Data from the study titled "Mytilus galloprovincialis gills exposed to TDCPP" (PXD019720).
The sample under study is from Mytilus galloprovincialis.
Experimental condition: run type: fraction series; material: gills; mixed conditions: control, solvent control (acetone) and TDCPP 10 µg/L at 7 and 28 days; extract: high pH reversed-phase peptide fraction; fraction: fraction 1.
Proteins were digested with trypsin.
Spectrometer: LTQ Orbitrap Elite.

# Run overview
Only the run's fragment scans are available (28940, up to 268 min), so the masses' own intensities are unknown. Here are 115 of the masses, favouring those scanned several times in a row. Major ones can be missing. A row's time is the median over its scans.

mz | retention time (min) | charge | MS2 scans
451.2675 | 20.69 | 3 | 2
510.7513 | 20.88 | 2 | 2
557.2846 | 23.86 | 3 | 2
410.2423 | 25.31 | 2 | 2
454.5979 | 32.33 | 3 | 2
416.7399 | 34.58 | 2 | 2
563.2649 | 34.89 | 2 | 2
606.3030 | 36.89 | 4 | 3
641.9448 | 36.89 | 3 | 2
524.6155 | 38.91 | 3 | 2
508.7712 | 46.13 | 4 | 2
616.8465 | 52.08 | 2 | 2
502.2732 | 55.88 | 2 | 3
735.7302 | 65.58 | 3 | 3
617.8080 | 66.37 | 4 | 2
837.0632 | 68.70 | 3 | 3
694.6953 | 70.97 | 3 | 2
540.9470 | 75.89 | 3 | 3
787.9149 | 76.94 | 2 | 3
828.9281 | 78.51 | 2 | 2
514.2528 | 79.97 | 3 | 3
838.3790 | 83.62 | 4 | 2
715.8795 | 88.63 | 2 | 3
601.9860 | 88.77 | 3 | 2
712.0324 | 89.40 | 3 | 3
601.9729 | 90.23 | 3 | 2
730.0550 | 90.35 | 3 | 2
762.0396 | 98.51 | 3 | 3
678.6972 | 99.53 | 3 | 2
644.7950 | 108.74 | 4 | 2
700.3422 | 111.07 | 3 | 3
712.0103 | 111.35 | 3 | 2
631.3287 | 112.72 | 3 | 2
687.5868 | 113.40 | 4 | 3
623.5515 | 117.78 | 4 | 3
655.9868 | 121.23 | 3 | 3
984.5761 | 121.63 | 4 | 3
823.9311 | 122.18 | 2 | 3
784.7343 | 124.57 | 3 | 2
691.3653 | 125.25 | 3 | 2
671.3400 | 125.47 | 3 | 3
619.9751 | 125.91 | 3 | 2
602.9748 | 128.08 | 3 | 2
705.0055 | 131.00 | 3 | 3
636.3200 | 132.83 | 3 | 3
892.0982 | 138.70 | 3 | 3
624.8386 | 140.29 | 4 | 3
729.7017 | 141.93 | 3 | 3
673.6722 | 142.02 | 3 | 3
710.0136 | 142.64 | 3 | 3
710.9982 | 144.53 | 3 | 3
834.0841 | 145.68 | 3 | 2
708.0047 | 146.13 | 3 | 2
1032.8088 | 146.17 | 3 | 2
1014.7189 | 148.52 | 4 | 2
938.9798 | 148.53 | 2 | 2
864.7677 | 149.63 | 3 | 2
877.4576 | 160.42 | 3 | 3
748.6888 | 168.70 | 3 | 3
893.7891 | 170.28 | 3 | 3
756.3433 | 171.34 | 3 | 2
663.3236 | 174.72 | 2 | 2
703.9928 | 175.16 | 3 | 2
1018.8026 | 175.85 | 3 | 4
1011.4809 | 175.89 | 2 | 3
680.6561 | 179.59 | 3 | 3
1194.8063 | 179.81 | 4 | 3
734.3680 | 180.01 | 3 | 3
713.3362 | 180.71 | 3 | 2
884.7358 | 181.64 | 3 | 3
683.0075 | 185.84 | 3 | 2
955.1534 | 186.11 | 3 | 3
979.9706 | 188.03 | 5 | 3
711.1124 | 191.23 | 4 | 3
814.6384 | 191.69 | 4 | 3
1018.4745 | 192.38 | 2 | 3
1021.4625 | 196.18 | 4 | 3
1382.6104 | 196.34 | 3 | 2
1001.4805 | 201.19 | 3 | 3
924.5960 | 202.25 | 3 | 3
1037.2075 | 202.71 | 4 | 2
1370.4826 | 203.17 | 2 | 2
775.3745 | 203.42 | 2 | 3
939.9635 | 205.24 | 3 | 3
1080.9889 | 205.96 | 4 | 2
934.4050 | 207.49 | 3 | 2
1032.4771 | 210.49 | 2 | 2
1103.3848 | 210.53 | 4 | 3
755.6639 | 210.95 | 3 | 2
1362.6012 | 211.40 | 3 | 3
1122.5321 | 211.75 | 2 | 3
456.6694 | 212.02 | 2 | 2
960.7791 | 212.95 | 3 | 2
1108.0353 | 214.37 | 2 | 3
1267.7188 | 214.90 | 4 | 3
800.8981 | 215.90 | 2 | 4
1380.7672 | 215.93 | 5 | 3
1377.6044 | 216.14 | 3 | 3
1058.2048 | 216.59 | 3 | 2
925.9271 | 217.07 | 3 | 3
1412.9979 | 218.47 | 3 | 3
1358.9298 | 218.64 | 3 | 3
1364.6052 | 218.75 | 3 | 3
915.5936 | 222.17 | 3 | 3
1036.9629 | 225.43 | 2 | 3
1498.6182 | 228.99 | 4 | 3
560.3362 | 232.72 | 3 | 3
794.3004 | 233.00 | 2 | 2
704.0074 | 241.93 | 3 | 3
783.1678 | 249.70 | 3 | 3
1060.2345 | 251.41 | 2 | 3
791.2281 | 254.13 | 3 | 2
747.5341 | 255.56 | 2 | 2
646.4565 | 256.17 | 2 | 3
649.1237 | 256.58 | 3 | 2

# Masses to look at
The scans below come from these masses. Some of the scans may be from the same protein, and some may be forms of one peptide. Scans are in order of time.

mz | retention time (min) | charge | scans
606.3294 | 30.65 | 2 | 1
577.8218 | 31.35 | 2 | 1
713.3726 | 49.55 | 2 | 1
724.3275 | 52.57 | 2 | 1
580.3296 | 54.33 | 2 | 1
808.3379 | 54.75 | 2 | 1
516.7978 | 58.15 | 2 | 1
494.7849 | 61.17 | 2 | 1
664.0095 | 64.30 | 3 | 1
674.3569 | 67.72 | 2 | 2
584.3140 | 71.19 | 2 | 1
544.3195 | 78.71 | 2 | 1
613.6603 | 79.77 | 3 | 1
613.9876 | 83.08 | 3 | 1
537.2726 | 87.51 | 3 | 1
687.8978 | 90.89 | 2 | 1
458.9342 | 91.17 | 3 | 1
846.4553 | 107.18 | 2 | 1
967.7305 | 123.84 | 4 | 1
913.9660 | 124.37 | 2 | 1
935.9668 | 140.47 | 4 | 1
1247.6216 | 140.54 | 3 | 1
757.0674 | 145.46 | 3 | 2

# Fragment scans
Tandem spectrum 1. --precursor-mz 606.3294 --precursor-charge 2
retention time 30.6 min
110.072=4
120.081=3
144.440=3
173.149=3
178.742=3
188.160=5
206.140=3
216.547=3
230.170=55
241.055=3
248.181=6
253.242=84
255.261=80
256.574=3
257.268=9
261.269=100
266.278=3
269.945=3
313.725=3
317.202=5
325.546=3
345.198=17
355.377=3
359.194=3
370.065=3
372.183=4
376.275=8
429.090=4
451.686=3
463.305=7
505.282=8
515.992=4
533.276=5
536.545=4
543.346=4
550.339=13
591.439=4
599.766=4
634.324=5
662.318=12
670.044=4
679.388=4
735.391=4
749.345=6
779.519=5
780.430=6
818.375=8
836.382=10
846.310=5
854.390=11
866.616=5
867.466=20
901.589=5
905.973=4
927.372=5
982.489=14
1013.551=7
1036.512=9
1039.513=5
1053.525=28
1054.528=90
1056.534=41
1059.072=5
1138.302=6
Candidate peptides:
- (tmt)-DSTESSK(tmt) (confidence 0.99)
Peak assignments: 230.170 cleaved tag, 317.202 a(1), 345.198 b(1), 376.275 y(1), 463.305 y(2), 505.282 a(3), 533.276 b(3), 550.339 y(3), 634.324 a(4), 662.318 b(4), 679.388 y(4), 749.345 b(5), 780.430 y(5), 818.375 b(6)-H2O, 836.382 b(6), 867.466 y(6)

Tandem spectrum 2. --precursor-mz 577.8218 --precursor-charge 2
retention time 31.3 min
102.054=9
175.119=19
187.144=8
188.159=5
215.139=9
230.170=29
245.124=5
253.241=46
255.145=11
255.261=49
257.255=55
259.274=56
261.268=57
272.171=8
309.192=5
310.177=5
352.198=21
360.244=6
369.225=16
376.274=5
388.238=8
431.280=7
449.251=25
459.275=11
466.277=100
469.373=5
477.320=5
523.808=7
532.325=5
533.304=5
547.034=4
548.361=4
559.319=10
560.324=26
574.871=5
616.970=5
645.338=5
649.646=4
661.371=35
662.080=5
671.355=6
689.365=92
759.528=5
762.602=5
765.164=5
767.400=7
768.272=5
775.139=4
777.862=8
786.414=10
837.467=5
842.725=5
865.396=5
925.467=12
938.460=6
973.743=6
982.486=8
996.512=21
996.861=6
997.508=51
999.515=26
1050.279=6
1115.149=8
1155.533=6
Candidate peptides:
- (tmt)-GTATEPPPR (confidence 0.99)
Peak assignments: 102.054 imm E, 175.119 y(1), 230.170 cleaved tag, 255.145 y(2)-NH3, 272.171 y(2), 352.198 y(3)-NH3, 360.244 a(2), 369.225 y(3), 388.238 b(2), 431.280 a(3), 449.251 y(4)-NH3, 459.275 b(3), 466.277 y(4), 532.325 a(4), 560.324 b(4), 661.371 a(5), 671.355 b(5)-H2O, 689.365 b(5), 767.400 y(7), 786.414 b(6)

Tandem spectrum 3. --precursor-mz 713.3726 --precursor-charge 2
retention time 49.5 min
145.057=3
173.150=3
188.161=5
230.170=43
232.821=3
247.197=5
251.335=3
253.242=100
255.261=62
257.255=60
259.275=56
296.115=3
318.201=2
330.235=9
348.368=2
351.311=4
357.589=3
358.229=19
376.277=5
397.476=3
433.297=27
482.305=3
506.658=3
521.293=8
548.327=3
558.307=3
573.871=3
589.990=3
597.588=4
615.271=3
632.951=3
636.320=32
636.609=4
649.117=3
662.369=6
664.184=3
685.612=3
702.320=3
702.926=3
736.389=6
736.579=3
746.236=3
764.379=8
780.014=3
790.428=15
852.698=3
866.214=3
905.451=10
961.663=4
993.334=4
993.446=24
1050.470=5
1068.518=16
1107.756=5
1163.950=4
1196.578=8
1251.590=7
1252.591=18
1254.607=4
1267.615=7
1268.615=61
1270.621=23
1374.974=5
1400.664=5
Candidate peptides:
- (tmt)-QYDQNDGK(tmt) (confidence 0.99)
Peak assignments: 230.170 cleaved tag, 330.235 a(1), 358.229 b(1), 376.277 y(1), 433.297 y(2), 521.293 b(2), 548.327 y(3), 636.320 b(3), 662.369 y(4), 736.389 a(4), 764.379 b(4), 790.428 y(5), 905.451 y(6), 993.446 b(6), 1050.470 b(7), 1068.518 y(7)

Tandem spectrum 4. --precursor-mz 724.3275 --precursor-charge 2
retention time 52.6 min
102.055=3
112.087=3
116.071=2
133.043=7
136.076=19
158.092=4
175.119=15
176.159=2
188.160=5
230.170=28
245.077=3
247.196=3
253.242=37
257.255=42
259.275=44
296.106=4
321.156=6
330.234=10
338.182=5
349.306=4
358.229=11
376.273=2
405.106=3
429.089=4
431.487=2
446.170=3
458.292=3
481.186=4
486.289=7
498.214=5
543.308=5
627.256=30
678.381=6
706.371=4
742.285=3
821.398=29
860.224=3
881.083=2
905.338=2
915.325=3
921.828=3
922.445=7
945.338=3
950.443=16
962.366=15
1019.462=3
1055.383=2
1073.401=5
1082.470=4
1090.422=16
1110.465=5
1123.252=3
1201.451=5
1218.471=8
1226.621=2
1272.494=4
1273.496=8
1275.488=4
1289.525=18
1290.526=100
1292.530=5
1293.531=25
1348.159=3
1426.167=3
Candidate peptides:
- (tmt)-QQGYDEC(cam)YR (confidence 0.99)
Peak assignments: 102.055 imm E, 112.087 imm R-NH3, 133.043 imm C(cam), 136.076 imm Y, 158.092 y(1)-NH3, 175.119 y(1), 230.170 cleaved tag, 321.156 y(2)-NH3, 330.234 a(1), 338.182 y(2), 358.229 b(1), 405.106 int. DEC(cam), 458.292 a(2), 481.186 y(3)-NH3, 486.289 b(2), 498.214 y(3), 543.308 b(3), 627.256 y(4), 678.381 a(4), 706.371 b(4), 742.285 y(5), 821.398 b(5), 905.338 y(6), 922.445 a(6), 945.338 y(7)-NH3, 950.443 b(6), 962.366 y(7), 1073.401 y(8)-NH3, 1090.422 y(8), 1110.465 b(7)

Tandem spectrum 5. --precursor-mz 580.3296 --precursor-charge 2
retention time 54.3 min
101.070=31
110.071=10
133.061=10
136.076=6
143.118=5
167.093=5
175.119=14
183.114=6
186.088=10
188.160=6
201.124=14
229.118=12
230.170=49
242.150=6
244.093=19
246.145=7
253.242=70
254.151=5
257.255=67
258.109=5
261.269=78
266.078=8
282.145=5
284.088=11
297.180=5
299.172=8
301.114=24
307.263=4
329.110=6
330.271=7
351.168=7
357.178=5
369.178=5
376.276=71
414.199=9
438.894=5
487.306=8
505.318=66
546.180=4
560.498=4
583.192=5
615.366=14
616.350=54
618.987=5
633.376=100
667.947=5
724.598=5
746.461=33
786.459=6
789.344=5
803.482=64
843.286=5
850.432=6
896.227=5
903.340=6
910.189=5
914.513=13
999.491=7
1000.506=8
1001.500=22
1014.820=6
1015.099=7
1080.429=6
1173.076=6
Candidate peptides:
- LDQGLQEK(tmt) (confidence 0.99)
Peak assignments: 101.070 imm Q, 186.088 int. QG, 201.124 a(2), 229.118 b(2), 230.170 cleaved tag, 242.150 int. LQ, 244.093 int. DQ, 258.109 int. QE, 299.172 int. QGL, 301.114 int. DQG, 357.178 b(3), 376.276 y(1), 414.199 b(4), 487.306 y(2)-H2O, 505.318 y(2), 615.366 y(3)-H2O, 616.350 y(3)-NH3, 633.376 y(3), 746.461 y(4), 786.459 y(5)-NH3, 803.482 y(5), 914.513 y(6)-NH3

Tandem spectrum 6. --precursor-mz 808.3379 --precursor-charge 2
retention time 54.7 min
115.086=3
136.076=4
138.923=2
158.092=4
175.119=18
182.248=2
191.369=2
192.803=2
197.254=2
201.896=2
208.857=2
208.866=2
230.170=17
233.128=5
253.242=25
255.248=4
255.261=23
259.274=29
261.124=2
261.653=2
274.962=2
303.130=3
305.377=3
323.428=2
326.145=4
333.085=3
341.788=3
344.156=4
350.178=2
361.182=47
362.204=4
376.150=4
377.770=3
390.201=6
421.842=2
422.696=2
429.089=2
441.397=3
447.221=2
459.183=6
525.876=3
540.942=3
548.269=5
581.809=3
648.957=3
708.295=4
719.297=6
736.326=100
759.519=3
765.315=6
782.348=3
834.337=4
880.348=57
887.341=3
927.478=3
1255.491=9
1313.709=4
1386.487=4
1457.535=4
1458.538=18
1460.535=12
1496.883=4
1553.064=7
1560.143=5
Candidate peptides:
- (tmt)-C(cam)GTC(cam)GDPYDGER (confidence 0.99)
Peak assignments: 136.076 imm Y, 158.092 y(1)-NH3, 175.119 y(1), 230.170 cleaved tag, 233.128 int. PY-CO, 261.124 int. PY, 333.085 int. C(cam)GD, 344.156 y(3)-NH3, 361.182 y(3), 362.204 a(1), 376.150 int. DPY, 390.201 b(1), 447.221 b(2), 459.183 y(4)-NH3, 548.269 b(3), 708.295 b(4), 719.297 y(6)-NH3, 736.326 y(6), 765.315 b(5), 880.348 b(6), 1255.491 b(9)

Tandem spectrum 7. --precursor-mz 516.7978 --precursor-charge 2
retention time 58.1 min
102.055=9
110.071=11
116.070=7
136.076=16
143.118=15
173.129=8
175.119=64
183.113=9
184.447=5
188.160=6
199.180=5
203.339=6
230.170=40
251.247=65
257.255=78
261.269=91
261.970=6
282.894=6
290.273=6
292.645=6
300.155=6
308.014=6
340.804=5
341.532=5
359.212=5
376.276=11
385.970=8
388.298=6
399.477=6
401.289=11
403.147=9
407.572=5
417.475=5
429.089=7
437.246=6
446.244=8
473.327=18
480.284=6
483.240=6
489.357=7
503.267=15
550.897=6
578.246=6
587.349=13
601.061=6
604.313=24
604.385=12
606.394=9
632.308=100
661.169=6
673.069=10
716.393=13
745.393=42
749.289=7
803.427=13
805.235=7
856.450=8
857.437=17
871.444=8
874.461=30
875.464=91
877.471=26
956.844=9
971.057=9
Candidate peptides:
- (tmt)-SEGEIIR (confidence 0.75)
Peak assignments: 102.055 imm E, 175.119 y(1), 230.170 cleaved tag, 300.155 int. GEI, 401.289 y(3), 446.244 b(2), 503.267 b(3), 587.349 y(5), 604.313 a(4), 632.308 b(4), 716.393 y(6), 745.393 b(5)

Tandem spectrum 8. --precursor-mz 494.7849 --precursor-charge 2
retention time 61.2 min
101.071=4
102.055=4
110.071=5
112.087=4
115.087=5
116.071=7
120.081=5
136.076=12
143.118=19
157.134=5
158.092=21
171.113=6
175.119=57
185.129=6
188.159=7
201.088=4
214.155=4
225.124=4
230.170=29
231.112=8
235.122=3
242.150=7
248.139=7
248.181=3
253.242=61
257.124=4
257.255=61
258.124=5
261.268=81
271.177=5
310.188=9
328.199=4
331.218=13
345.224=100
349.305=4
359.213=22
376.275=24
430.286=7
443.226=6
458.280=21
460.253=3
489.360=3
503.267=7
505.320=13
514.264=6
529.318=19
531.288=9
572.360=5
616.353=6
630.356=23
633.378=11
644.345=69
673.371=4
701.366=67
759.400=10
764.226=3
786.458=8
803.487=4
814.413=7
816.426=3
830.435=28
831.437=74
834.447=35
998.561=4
Candidate peptides:
- (tmt)-EVADGLR (confidence 0.99)
Peak assignments: 102.055 imm E, 112.087 imm R-NH3, 143.118 int. VA-CO, 158.092 y(1)-NH3, 171.113 int. VA, 175.119 y(1), 230.170 cleaved tag, 271.177 y(2)-NH3, 328.199 y(3)-NH3, 331.218 a(1), 345.224 y(3), 359.213 b(1), 430.286 a(2), 443.226 y(4)-NH3, 458.280 b(2), 460.253 y(4), 514.264 y(5)-NH3, 529.318 b(3), 531.288 y(5), 616.353 a(4), 630.356 y(6), 644.345 b(4), 673.371 a(5), 701.366 b(5)

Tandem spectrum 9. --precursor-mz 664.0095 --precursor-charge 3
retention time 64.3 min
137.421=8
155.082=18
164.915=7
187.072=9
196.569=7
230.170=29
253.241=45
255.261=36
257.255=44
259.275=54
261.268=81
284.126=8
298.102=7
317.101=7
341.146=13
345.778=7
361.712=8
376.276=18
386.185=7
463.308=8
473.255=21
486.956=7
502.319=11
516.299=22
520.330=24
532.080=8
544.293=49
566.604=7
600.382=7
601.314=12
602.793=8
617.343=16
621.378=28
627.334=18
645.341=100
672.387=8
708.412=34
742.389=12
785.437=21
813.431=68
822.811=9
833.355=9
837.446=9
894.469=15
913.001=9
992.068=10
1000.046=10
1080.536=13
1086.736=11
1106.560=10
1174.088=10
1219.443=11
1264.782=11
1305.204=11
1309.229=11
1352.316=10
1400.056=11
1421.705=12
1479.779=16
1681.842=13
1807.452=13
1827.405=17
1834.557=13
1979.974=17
Candidate peptides:
- (tmt)-DGAATPAPGEGESTGSK(tmt) (confidence 0.99)
Peak assignments: 230.170 cleaved tag, 284.126 int. PGE, 341.146 int. PGEG, 376.276 y(1), 463.308 y(2), 473.255 b(3), 502.319 y(3)-H2O, 516.299 a(4), 520.330 y(3), 544.293 b(4), 617.343 a(5), 621.378 y(4), 627.334 b(5)-H2O, 645.341 b(5), 708.412 y(5), 742.389 b(6), 785.437 a(7), 813.431 b(7), 837.446 y(6), 894.469 y(7), 1080.536 y(9)

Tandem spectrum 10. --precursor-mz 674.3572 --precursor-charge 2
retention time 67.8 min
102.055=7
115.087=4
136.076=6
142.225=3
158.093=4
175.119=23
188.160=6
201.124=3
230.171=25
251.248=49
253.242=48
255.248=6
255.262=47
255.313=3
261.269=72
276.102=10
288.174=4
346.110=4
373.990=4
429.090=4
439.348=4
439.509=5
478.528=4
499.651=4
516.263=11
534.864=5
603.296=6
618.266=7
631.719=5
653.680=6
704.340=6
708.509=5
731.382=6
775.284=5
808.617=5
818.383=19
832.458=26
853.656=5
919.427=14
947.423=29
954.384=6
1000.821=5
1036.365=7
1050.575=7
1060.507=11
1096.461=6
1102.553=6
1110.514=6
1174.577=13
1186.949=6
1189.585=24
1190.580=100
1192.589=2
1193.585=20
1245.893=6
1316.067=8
Candidate peptides:
- (tmt)-GNDSTNELIR (confidence 0.99)
Peak assignments: 102.055 imm E, 158.093 y(1)-NH3, 175.119 y(1), 230.171 cleaved tag, 516.263 b(3), 603.296 b(4), 704.340 b(5), 818.383 b(6), 832.458 y(7), 919.427 a(7), 947.423 b(7), 1060.507 b(8)

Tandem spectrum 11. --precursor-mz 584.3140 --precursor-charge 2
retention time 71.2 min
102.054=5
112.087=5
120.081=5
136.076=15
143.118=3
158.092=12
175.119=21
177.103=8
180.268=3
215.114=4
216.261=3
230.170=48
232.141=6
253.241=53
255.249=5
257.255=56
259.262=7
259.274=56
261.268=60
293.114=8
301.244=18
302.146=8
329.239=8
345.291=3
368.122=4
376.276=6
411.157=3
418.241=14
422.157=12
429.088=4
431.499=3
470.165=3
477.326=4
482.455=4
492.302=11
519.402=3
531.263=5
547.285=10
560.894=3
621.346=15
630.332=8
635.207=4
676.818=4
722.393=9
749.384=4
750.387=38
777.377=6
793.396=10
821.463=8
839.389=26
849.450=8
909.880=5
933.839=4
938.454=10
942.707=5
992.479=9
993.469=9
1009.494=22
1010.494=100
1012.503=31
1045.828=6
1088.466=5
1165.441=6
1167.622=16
Candidate peptides:
- (tmt)-VYEEVSGR (confidence 0.99)
Peak assignments: 102.054 imm E, 112.087 imm R-NH3, 136.076 imm Y, 158.092 y(1)-NH3, 175.119 y(1), 215.114 y(2)-NH3, 230.170 cleaved tag, 232.141 y(2), 301.244 a(1), 302.146 y(3)-NH3, 329.239 b(1), 418.241 y(4), 422.157 int. YEE, 492.302 b(2), 547.285 y(5), 621.346 b(3), 722.393 a(4), 750.387 b(4), 821.463 a(5), 839.389 y(7), 849.450 b(5), 1167.622 p

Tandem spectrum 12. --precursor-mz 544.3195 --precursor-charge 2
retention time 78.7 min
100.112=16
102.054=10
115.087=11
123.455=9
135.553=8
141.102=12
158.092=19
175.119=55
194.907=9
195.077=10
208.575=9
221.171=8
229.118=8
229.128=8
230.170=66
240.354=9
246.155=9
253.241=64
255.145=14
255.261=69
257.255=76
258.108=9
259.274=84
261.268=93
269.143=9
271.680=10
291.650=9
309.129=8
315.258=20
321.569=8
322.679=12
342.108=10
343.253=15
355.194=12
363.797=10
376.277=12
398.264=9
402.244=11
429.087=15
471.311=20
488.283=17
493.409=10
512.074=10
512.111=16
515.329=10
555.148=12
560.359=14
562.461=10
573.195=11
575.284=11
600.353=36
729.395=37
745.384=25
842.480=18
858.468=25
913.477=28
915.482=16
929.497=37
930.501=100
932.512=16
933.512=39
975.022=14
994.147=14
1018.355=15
Candidate peptides:
- (tmt)-IQEELAR (confidence 0.95)
Peak assignments: 102.054 imm E, 158.092 y(1)-NH3, 175.119 y(1), 229.128 y(2)-NH3, 230.170 cleaved tag, 246.155 y(2), 315.258 a(1), 343.253 b(1), 471.311 b(2), 488.283 y(4), 600.353 b(3), 729.395 b(4), 745.384 y(6), 842.480 b(5)

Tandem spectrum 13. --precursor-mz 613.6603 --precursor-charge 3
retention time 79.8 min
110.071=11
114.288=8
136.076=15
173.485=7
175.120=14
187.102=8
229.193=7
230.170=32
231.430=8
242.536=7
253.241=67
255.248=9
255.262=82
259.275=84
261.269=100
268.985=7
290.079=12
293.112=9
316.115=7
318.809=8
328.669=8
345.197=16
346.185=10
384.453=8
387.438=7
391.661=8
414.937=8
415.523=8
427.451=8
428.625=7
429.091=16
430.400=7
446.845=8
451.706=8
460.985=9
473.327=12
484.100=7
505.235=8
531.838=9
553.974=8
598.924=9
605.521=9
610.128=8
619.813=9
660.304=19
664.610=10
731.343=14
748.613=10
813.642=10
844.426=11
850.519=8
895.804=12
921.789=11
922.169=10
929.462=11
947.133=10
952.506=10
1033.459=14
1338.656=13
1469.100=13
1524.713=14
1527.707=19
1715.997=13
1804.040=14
Candidate peptides:
- (tmt)-DAEDAIK(tmt)YENGR (confidence 0.80)
Peak assignments: 136.076 imm Y, 175.120 y(1), 230.170 cleaved tag, 345.197 b(1), 346.185 y(3), 660.304 b(4), 731.343 b(5), 844.426 b(6)

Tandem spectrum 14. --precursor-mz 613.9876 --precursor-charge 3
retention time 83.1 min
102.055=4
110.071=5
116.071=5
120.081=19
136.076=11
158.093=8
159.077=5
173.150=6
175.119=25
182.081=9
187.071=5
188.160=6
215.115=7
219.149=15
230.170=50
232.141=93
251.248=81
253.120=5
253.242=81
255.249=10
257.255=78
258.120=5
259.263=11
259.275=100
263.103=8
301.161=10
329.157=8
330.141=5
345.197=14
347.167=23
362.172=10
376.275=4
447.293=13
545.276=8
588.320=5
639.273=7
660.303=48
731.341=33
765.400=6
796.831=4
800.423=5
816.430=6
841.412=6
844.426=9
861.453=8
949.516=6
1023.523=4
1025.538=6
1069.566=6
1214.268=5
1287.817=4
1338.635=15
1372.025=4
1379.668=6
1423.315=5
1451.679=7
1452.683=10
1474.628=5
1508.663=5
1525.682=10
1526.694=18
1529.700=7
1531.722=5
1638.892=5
Candidate peptides:
- (tmt)-DAEDAIK(tmt)YEN(deam)GR (confidence 0.99)
Peak assignments: 102.055 imm E, 136.076 imm Y, 158.093 y(1)-NH3, 175.119 y(1), 215.115 y(2)-NH3, 230.170 cleaved tag, 232.141 y(2), 329.157 y(3)-H2O, 330.141 y(3)-NH3, 345.197 b(1), 347.167 y(3), 545.276 b(3), 639.273 y(5), 660.303 b(4), 731.341 b(5), 765.400 int. K(tmt)YEN(deam), 816.430 a(6), 844.426 b(6)

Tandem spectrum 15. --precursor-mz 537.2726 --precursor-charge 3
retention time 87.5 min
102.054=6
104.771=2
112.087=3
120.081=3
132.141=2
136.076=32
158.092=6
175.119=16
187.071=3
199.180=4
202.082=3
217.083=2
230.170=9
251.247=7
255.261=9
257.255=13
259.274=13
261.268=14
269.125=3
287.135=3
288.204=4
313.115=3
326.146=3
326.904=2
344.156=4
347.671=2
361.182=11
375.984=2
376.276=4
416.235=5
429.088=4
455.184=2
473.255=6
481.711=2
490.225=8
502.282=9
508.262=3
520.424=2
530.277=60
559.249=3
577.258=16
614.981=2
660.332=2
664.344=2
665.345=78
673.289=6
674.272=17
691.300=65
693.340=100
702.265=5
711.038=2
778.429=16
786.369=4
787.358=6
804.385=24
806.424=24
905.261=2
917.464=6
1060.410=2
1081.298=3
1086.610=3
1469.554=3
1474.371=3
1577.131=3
Candidate peptides:
- (tmt)-GEGGYLINSEGER (confidence 0.99)
Peak assignments: 102.054 imm E, 112.087 imm R-NH3, 136.076 imm Y, 158.092 y(1)-NH3, 175.119 y(1), 187.071 int. EG, 202.082 int. NS, 217.083 int. SE, 230.170 cleaved tag, 287.135 y(2)-NH3, 344.156 y(3)-NH3, 361.182 y(3), 416.235 b(2), 473.255 b(3), 490.225 y(4), 502.282 a(4), 530.277 b(4), 559.249 y(5)-H2O, 577.258 y(5), 665.345 a(5), 673.289 y(6)-H2O, 674.272 y(6)-NH3, 691.300 y(6), 693.340 b(5), 778.429 a(6), 786.369 y(7)-H2O, 787.358 y(7)-NH3, 804.385 y(7), 806.424 b(6), 917.464 y(8)

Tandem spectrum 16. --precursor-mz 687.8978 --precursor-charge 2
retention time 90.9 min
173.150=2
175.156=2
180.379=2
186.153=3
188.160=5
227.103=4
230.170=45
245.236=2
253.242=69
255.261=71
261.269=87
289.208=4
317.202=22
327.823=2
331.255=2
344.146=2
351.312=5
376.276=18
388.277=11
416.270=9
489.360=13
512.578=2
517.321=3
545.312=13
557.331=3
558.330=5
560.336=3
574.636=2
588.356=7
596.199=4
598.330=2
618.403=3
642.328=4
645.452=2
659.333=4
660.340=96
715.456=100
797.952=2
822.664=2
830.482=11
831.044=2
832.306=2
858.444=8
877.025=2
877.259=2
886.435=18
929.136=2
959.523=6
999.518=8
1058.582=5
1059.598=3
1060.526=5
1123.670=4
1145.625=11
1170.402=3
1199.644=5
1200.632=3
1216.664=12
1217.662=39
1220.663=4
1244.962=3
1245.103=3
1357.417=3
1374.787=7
Candidate peptides:
- (tmt)-SVEDPELK(tmt) (confidence 0.99)
Peak assignments: 227.103 int. PE, 230.170 cleaved tag, 289.208 a(1), 317.202 b(1), 344.146 int. VED, 376.276 y(1), 388.277 a(2), 416.270 b(2), 489.360 y(2), 517.321 a(3), 545.312 b(3), 618.403 y(3), 642.328 b(4)-H2O, 660.340 b(4), 715.456 y(4), 830.482 y(5), 858.444 a(6), 886.435 b(6), 959.523 y(6), 999.518 b(7), 1374.787 p

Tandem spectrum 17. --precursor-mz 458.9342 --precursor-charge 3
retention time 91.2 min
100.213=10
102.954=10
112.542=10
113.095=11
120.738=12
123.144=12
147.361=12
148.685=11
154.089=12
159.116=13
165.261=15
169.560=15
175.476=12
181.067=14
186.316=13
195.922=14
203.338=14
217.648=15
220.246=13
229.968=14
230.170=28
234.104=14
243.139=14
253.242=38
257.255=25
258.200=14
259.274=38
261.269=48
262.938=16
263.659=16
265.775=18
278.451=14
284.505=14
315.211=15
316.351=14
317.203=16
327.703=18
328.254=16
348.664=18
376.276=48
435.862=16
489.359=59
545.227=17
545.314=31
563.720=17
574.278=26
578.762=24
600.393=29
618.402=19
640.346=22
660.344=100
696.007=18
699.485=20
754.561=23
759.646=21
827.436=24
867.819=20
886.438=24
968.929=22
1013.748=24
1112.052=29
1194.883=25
The same neutral mass as scan 16, in a different charge state and at about the same time. Recurring here: that scan's b(1), b(3), b(4), b(6), y(1), y(2) and y(3).
Candidate peptides:
- (tmt)-SVEDPELK(tmt) (confidence 0.99)
Peak assignments: 230.170 cleaved tag, 317.203 b(1), 376.276 y(1), 489.359 y(2), 545.314 b(3), 600.393 y(3)-H2O, 618.402 y(3), 660.344 b(4), 886.438 b(6)

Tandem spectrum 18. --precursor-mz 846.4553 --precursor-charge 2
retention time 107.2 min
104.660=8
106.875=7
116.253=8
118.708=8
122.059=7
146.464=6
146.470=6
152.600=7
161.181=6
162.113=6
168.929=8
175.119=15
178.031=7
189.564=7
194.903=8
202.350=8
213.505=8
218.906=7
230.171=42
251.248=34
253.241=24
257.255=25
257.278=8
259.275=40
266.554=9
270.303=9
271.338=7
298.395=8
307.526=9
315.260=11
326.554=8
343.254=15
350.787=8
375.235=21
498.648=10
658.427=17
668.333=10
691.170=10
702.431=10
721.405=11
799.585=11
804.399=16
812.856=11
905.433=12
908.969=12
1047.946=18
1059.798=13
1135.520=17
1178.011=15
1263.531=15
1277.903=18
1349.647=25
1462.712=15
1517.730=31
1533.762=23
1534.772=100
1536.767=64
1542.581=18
Candidate peptides:
- (tmt)-LTITETQGEDISR (confidence 0.99)
Peak assignments: 175.119 y(1), 230.171 cleaved tag, 315.260 a(1), 343.254 b(1), 375.235 y(3), 658.427 b(4), 905.433 y(8), 1135.520 y(10), 1349.647 y(12)

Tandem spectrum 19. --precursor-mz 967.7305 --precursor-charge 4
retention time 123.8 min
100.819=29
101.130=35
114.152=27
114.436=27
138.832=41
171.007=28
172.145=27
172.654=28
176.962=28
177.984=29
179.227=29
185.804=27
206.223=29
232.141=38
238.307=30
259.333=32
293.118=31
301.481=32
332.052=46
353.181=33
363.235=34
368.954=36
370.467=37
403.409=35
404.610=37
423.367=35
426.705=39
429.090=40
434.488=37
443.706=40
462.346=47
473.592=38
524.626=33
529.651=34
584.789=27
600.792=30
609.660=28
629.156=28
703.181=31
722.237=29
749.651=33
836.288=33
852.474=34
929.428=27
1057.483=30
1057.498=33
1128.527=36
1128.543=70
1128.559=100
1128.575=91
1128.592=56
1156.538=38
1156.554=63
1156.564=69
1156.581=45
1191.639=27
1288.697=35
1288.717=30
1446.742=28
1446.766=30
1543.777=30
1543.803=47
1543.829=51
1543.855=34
Candidate peptides:
- ISREQGEEQVPSTEELQEPGTPTGPPLEHIQEIGR (confidence 0.90)
Peak assignments: 232.141 y(2), 852.474 y(7), 929.428 b(8), 1057.498 b(9), 1128.575 a(10), 1156.564 b(10), 1191.639 y(10), 1288.697 y(11), 1446.766 y(13), 1543.829 y(14)

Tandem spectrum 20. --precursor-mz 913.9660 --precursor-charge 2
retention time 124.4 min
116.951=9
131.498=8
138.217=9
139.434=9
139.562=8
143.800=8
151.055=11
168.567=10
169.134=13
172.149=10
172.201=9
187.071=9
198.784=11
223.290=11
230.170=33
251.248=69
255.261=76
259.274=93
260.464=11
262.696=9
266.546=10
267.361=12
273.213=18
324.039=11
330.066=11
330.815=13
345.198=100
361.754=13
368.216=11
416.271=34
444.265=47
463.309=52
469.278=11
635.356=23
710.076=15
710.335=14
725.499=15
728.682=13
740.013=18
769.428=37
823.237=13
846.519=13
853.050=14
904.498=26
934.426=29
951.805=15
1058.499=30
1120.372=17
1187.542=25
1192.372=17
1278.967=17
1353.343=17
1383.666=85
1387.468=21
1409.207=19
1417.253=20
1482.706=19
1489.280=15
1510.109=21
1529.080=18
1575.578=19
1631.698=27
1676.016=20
Candidate peptides:
- (tmt)-DVPVEYMEGDSK(tmt) (confidence 0.99)
Peak assignments: 230.170 cleaved tag, 345.198 b(1), 416.271 a(2), 444.265 b(2), 463.309 y(2), 635.356 y(4), 769.428 b(5), 1058.499 y(7), 1187.542 y(8), 1383.666 y(10)

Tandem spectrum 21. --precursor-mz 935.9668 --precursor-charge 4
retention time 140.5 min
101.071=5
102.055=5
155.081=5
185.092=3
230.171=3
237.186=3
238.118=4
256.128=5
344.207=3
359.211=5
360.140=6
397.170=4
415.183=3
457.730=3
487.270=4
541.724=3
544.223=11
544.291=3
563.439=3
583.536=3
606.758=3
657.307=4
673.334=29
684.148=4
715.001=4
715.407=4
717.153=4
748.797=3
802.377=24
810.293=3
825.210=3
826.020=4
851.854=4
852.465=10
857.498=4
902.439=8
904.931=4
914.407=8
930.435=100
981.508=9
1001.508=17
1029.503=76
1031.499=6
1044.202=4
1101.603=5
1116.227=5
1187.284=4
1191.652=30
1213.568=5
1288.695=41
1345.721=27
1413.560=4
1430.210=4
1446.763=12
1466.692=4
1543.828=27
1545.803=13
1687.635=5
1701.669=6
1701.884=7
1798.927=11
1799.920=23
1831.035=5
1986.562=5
Against scan 19, this peptide measures about 127.05 Da lighter. Shared peaks include that scan's y(7), y(10), y(11), y(13) and y(14). Moved by the same mass: that scan's b(8) to 802.377 (b(5) here), b(9) to 930.435 (b(6) here), b(10) to 1029.503 (b(7) here).
Candidate peptides:
- (tmt)-EQGEEQVPSTEELQEPGTPTGPPLEHIQEIGR (confidence 0.99)
Peak assignments: 101.071 imm Q, 102.055 imm E, 155.081 int. PG, 185.092 int. PS, 230.171 cleaved tag, 238.118 int. PGT-H2O, 256.128 int. PGT, 359.211 b(1), 360.140 int. TEE, 415.183 int. PSTE, 487.270 b(2), 544.223 int. PSTEE, 544.291 b(3), 657.307 int. PSTEEL, 673.334 b(4), 715.407 y(6), 802.377 b(5), 852.465 y(7), 902.439 a(6), 930.435 b(6), 981.508 y(8), 1001.508 a(7), 1029.503 b(7), 1191.652 y(10), 1288.695 y(11), 1345.721 y(12), 1446.763 y(13), 1543.828 y(14), 1701.884 y(16), 1798.927 y(17), 1799.920 y(17) isotope

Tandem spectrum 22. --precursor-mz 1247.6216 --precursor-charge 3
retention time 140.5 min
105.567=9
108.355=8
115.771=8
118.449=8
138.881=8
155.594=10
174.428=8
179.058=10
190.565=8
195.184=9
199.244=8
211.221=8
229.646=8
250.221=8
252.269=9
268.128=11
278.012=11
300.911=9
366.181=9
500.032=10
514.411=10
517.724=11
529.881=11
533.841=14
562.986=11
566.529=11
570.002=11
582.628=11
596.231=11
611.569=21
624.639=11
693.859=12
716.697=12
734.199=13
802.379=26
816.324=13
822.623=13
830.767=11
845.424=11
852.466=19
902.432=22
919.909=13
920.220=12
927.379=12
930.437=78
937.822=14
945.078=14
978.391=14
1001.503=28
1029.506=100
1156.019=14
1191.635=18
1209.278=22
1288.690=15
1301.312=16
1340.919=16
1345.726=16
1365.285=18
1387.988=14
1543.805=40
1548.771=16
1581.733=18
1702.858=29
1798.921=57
The same neutral mass as scan 21, in a different charge state and at about the same time. Recurring here: that scan's b(6), b(7), y(7), y(10), y(11), y(12), y(14) and y(17).
Candidate peptides:
- (tmt)-EQGEEQVPSTEELQEPGTPTGPPLEHIQEIGR (confidence 0.90)
Peak assignments: 802.379 b(5), 852.466 y(7), 930.437 b(6), 1001.503 a(7), 1029.506 b(7), 1191.635 y(10), 1288.690 y(11), 1345.726 y(12), 1543.805 y(14), 1798.921 y(17)

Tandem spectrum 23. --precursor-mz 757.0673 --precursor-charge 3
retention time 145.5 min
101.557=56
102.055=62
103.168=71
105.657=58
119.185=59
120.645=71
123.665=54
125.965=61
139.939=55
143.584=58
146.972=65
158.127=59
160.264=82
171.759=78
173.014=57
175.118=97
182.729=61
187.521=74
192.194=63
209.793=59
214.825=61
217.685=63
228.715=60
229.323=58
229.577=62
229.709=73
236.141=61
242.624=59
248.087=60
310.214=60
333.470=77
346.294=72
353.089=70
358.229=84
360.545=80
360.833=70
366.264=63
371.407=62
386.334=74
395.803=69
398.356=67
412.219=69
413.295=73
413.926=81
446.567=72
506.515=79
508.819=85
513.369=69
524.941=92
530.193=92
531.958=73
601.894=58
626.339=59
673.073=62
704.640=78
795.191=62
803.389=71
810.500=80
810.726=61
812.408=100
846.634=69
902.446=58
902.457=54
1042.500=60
Candidate peptides:
- (tmt)-QPGNADTEVLIVEEQEIR (confidence 0.90)
Peak assignments: 102.055 imm E, 175.118 y(1), 358.229 b(1), 626.339 b(4), 803.389 y(6), 812.408 b(6), 902.457 y(7), 1042.500 b(8)

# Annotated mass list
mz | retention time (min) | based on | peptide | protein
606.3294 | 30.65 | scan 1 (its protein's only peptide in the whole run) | (tmt)-DSTESSK(tmt) | Ran-binding protein 3 (A0A8B6GXA0) (rests on one peptide)
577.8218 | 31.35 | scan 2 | (tmt)-GTATEPPPR | Dynein intermediate chain 1, axonemal (A0A8B6GJK9)
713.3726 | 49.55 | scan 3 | (tmt)-QYDQNDGK(tmt) | a variant or close relative of Chitin-binding type-4 domain-containing protein (A0A8B6E4C4)
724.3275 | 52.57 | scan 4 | (tmt)-QQGYDEC(cam)YR | Splicing factor, arginine/serine-rich 7 (A0A8B6FVC3)
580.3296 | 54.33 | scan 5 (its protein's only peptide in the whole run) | LDQGLQEK(tmt) | Uncharacterized protein (A0A8B6EJH0) (rests on one peptide)
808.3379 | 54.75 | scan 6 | (tmt)-C(cam)GTC(cam)GDPYDGER | Chitin-binding type-4 domain-containing protein (A0A8B6E4C4)
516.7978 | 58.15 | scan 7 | (tmt)-SEGEIIR (uncertain) | Coiled-coil domain-containing protein 40 (A0A8B6EYH3), if the peptide is right
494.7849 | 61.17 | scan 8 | (tmt)-EVADGLR | EF-hand domain-containing protein (A0A8B6G050)
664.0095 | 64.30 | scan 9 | (tmt)-DGAATPAPGEGESTGSK(tmt) | Dynein intermediate chain 1, axonemal (A0A8B6GJK9)
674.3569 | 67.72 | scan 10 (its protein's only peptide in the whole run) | (tmt)-GNDSTNELIR | Centrosomal protein CEP95 (A0A8B6G3M3) (rests on one peptide)
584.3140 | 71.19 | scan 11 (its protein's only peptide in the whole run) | (tmt)-VYEEVSGR | Aldose 1-epimerase (A0A8B6GFN2) (rests on one peptide)
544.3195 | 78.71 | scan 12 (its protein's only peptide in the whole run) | (tmt)-IQEELAR | STAM-binding protein (A0A8B6H5U1) (rests on one peptide)
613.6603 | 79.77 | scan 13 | (tmt)-DAEDAIK(tmt)YENGR (uncertain) | Splicing factor, arginine/serine-rich 7 (A0A8B6FVC3), if the peptide is right
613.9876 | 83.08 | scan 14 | (tmt)-DAEDAIK(tmt)YEN(deam)GR | Splicing factor, arginine/serine-rich 7 (A0A8B6FVC3)
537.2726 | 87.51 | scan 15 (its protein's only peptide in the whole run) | (tmt)-GEGGYLINSEGER | Succinate dehydrogenase (Ubiquinone) flavoprotein subunit (A0A8B6D2H6) (rests on one peptide)
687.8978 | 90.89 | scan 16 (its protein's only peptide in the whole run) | (tmt)-SVEDPELK(tmt) | Peptidase M24 domain-containing protein (A0A8B6DFV3) (rests on one peptide)
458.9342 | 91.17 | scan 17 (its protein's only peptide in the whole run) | (tmt)-SVEDPELK(tmt) | Peptidase M24 domain-containing protein (A0A8B6DFV3) (rests on one peptide)
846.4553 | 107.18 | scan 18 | (tmt)-LTITETQGEDISR | Dynein intermediate chain 1, axonemal (A0A8B6GJK9)
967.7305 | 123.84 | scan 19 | ISREQGEEQVPSTEELQEPGTPTGPPLEHIQEIGR | Bax
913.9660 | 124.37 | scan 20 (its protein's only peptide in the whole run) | (tmt)-DVPVEYMEGDSK(tmt) | Protein TBATA (A0A8B6BVV3) (rests on one peptide)
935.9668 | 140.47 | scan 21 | (tmt)-EQGEEQVPSTEELQEPGTPTGPPLEHIQEIGR | Bax
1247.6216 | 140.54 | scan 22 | (tmt)-EQGEEQVPSTEELQEPGTPTGPPLEHIQEIGR | Bax
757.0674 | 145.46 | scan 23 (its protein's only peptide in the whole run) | (tmt)-QPGNADTEVLIVEEQEIR | Amine sulfotransferase (A0A8B6EVB8) (rests on one peptide)

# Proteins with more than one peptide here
- Scans 2, 9 and 18: 3 peptides of Dynein intermediate chain 1, axonemal (MGAL_10B006669, A0A8B6GJK9). These scans cover residues 169-185, 209-217 and 262-274 of its 715 residues.
- Scans 3 and 6: 2 peptides of Chitin-binding type-4 domain-containing protein (MGAL_10B015000, A0A8B6E4C4) or of its close relatives.
- Scans 4 and 14: 2 peptides of Splicing factor, arginine/serine-rich 7 (MGAL_10B021270, A0A8B6FVC3). These scans cover residues 56-67 and 91-99 of its 251 residues. Scan 13 may belong here too.
- Scans 19, 21 and 22: 2 peptides of Apoptosis regulator BAX (Bax, R4JJI2). These scans cover residues 45-79 of its 209 residues.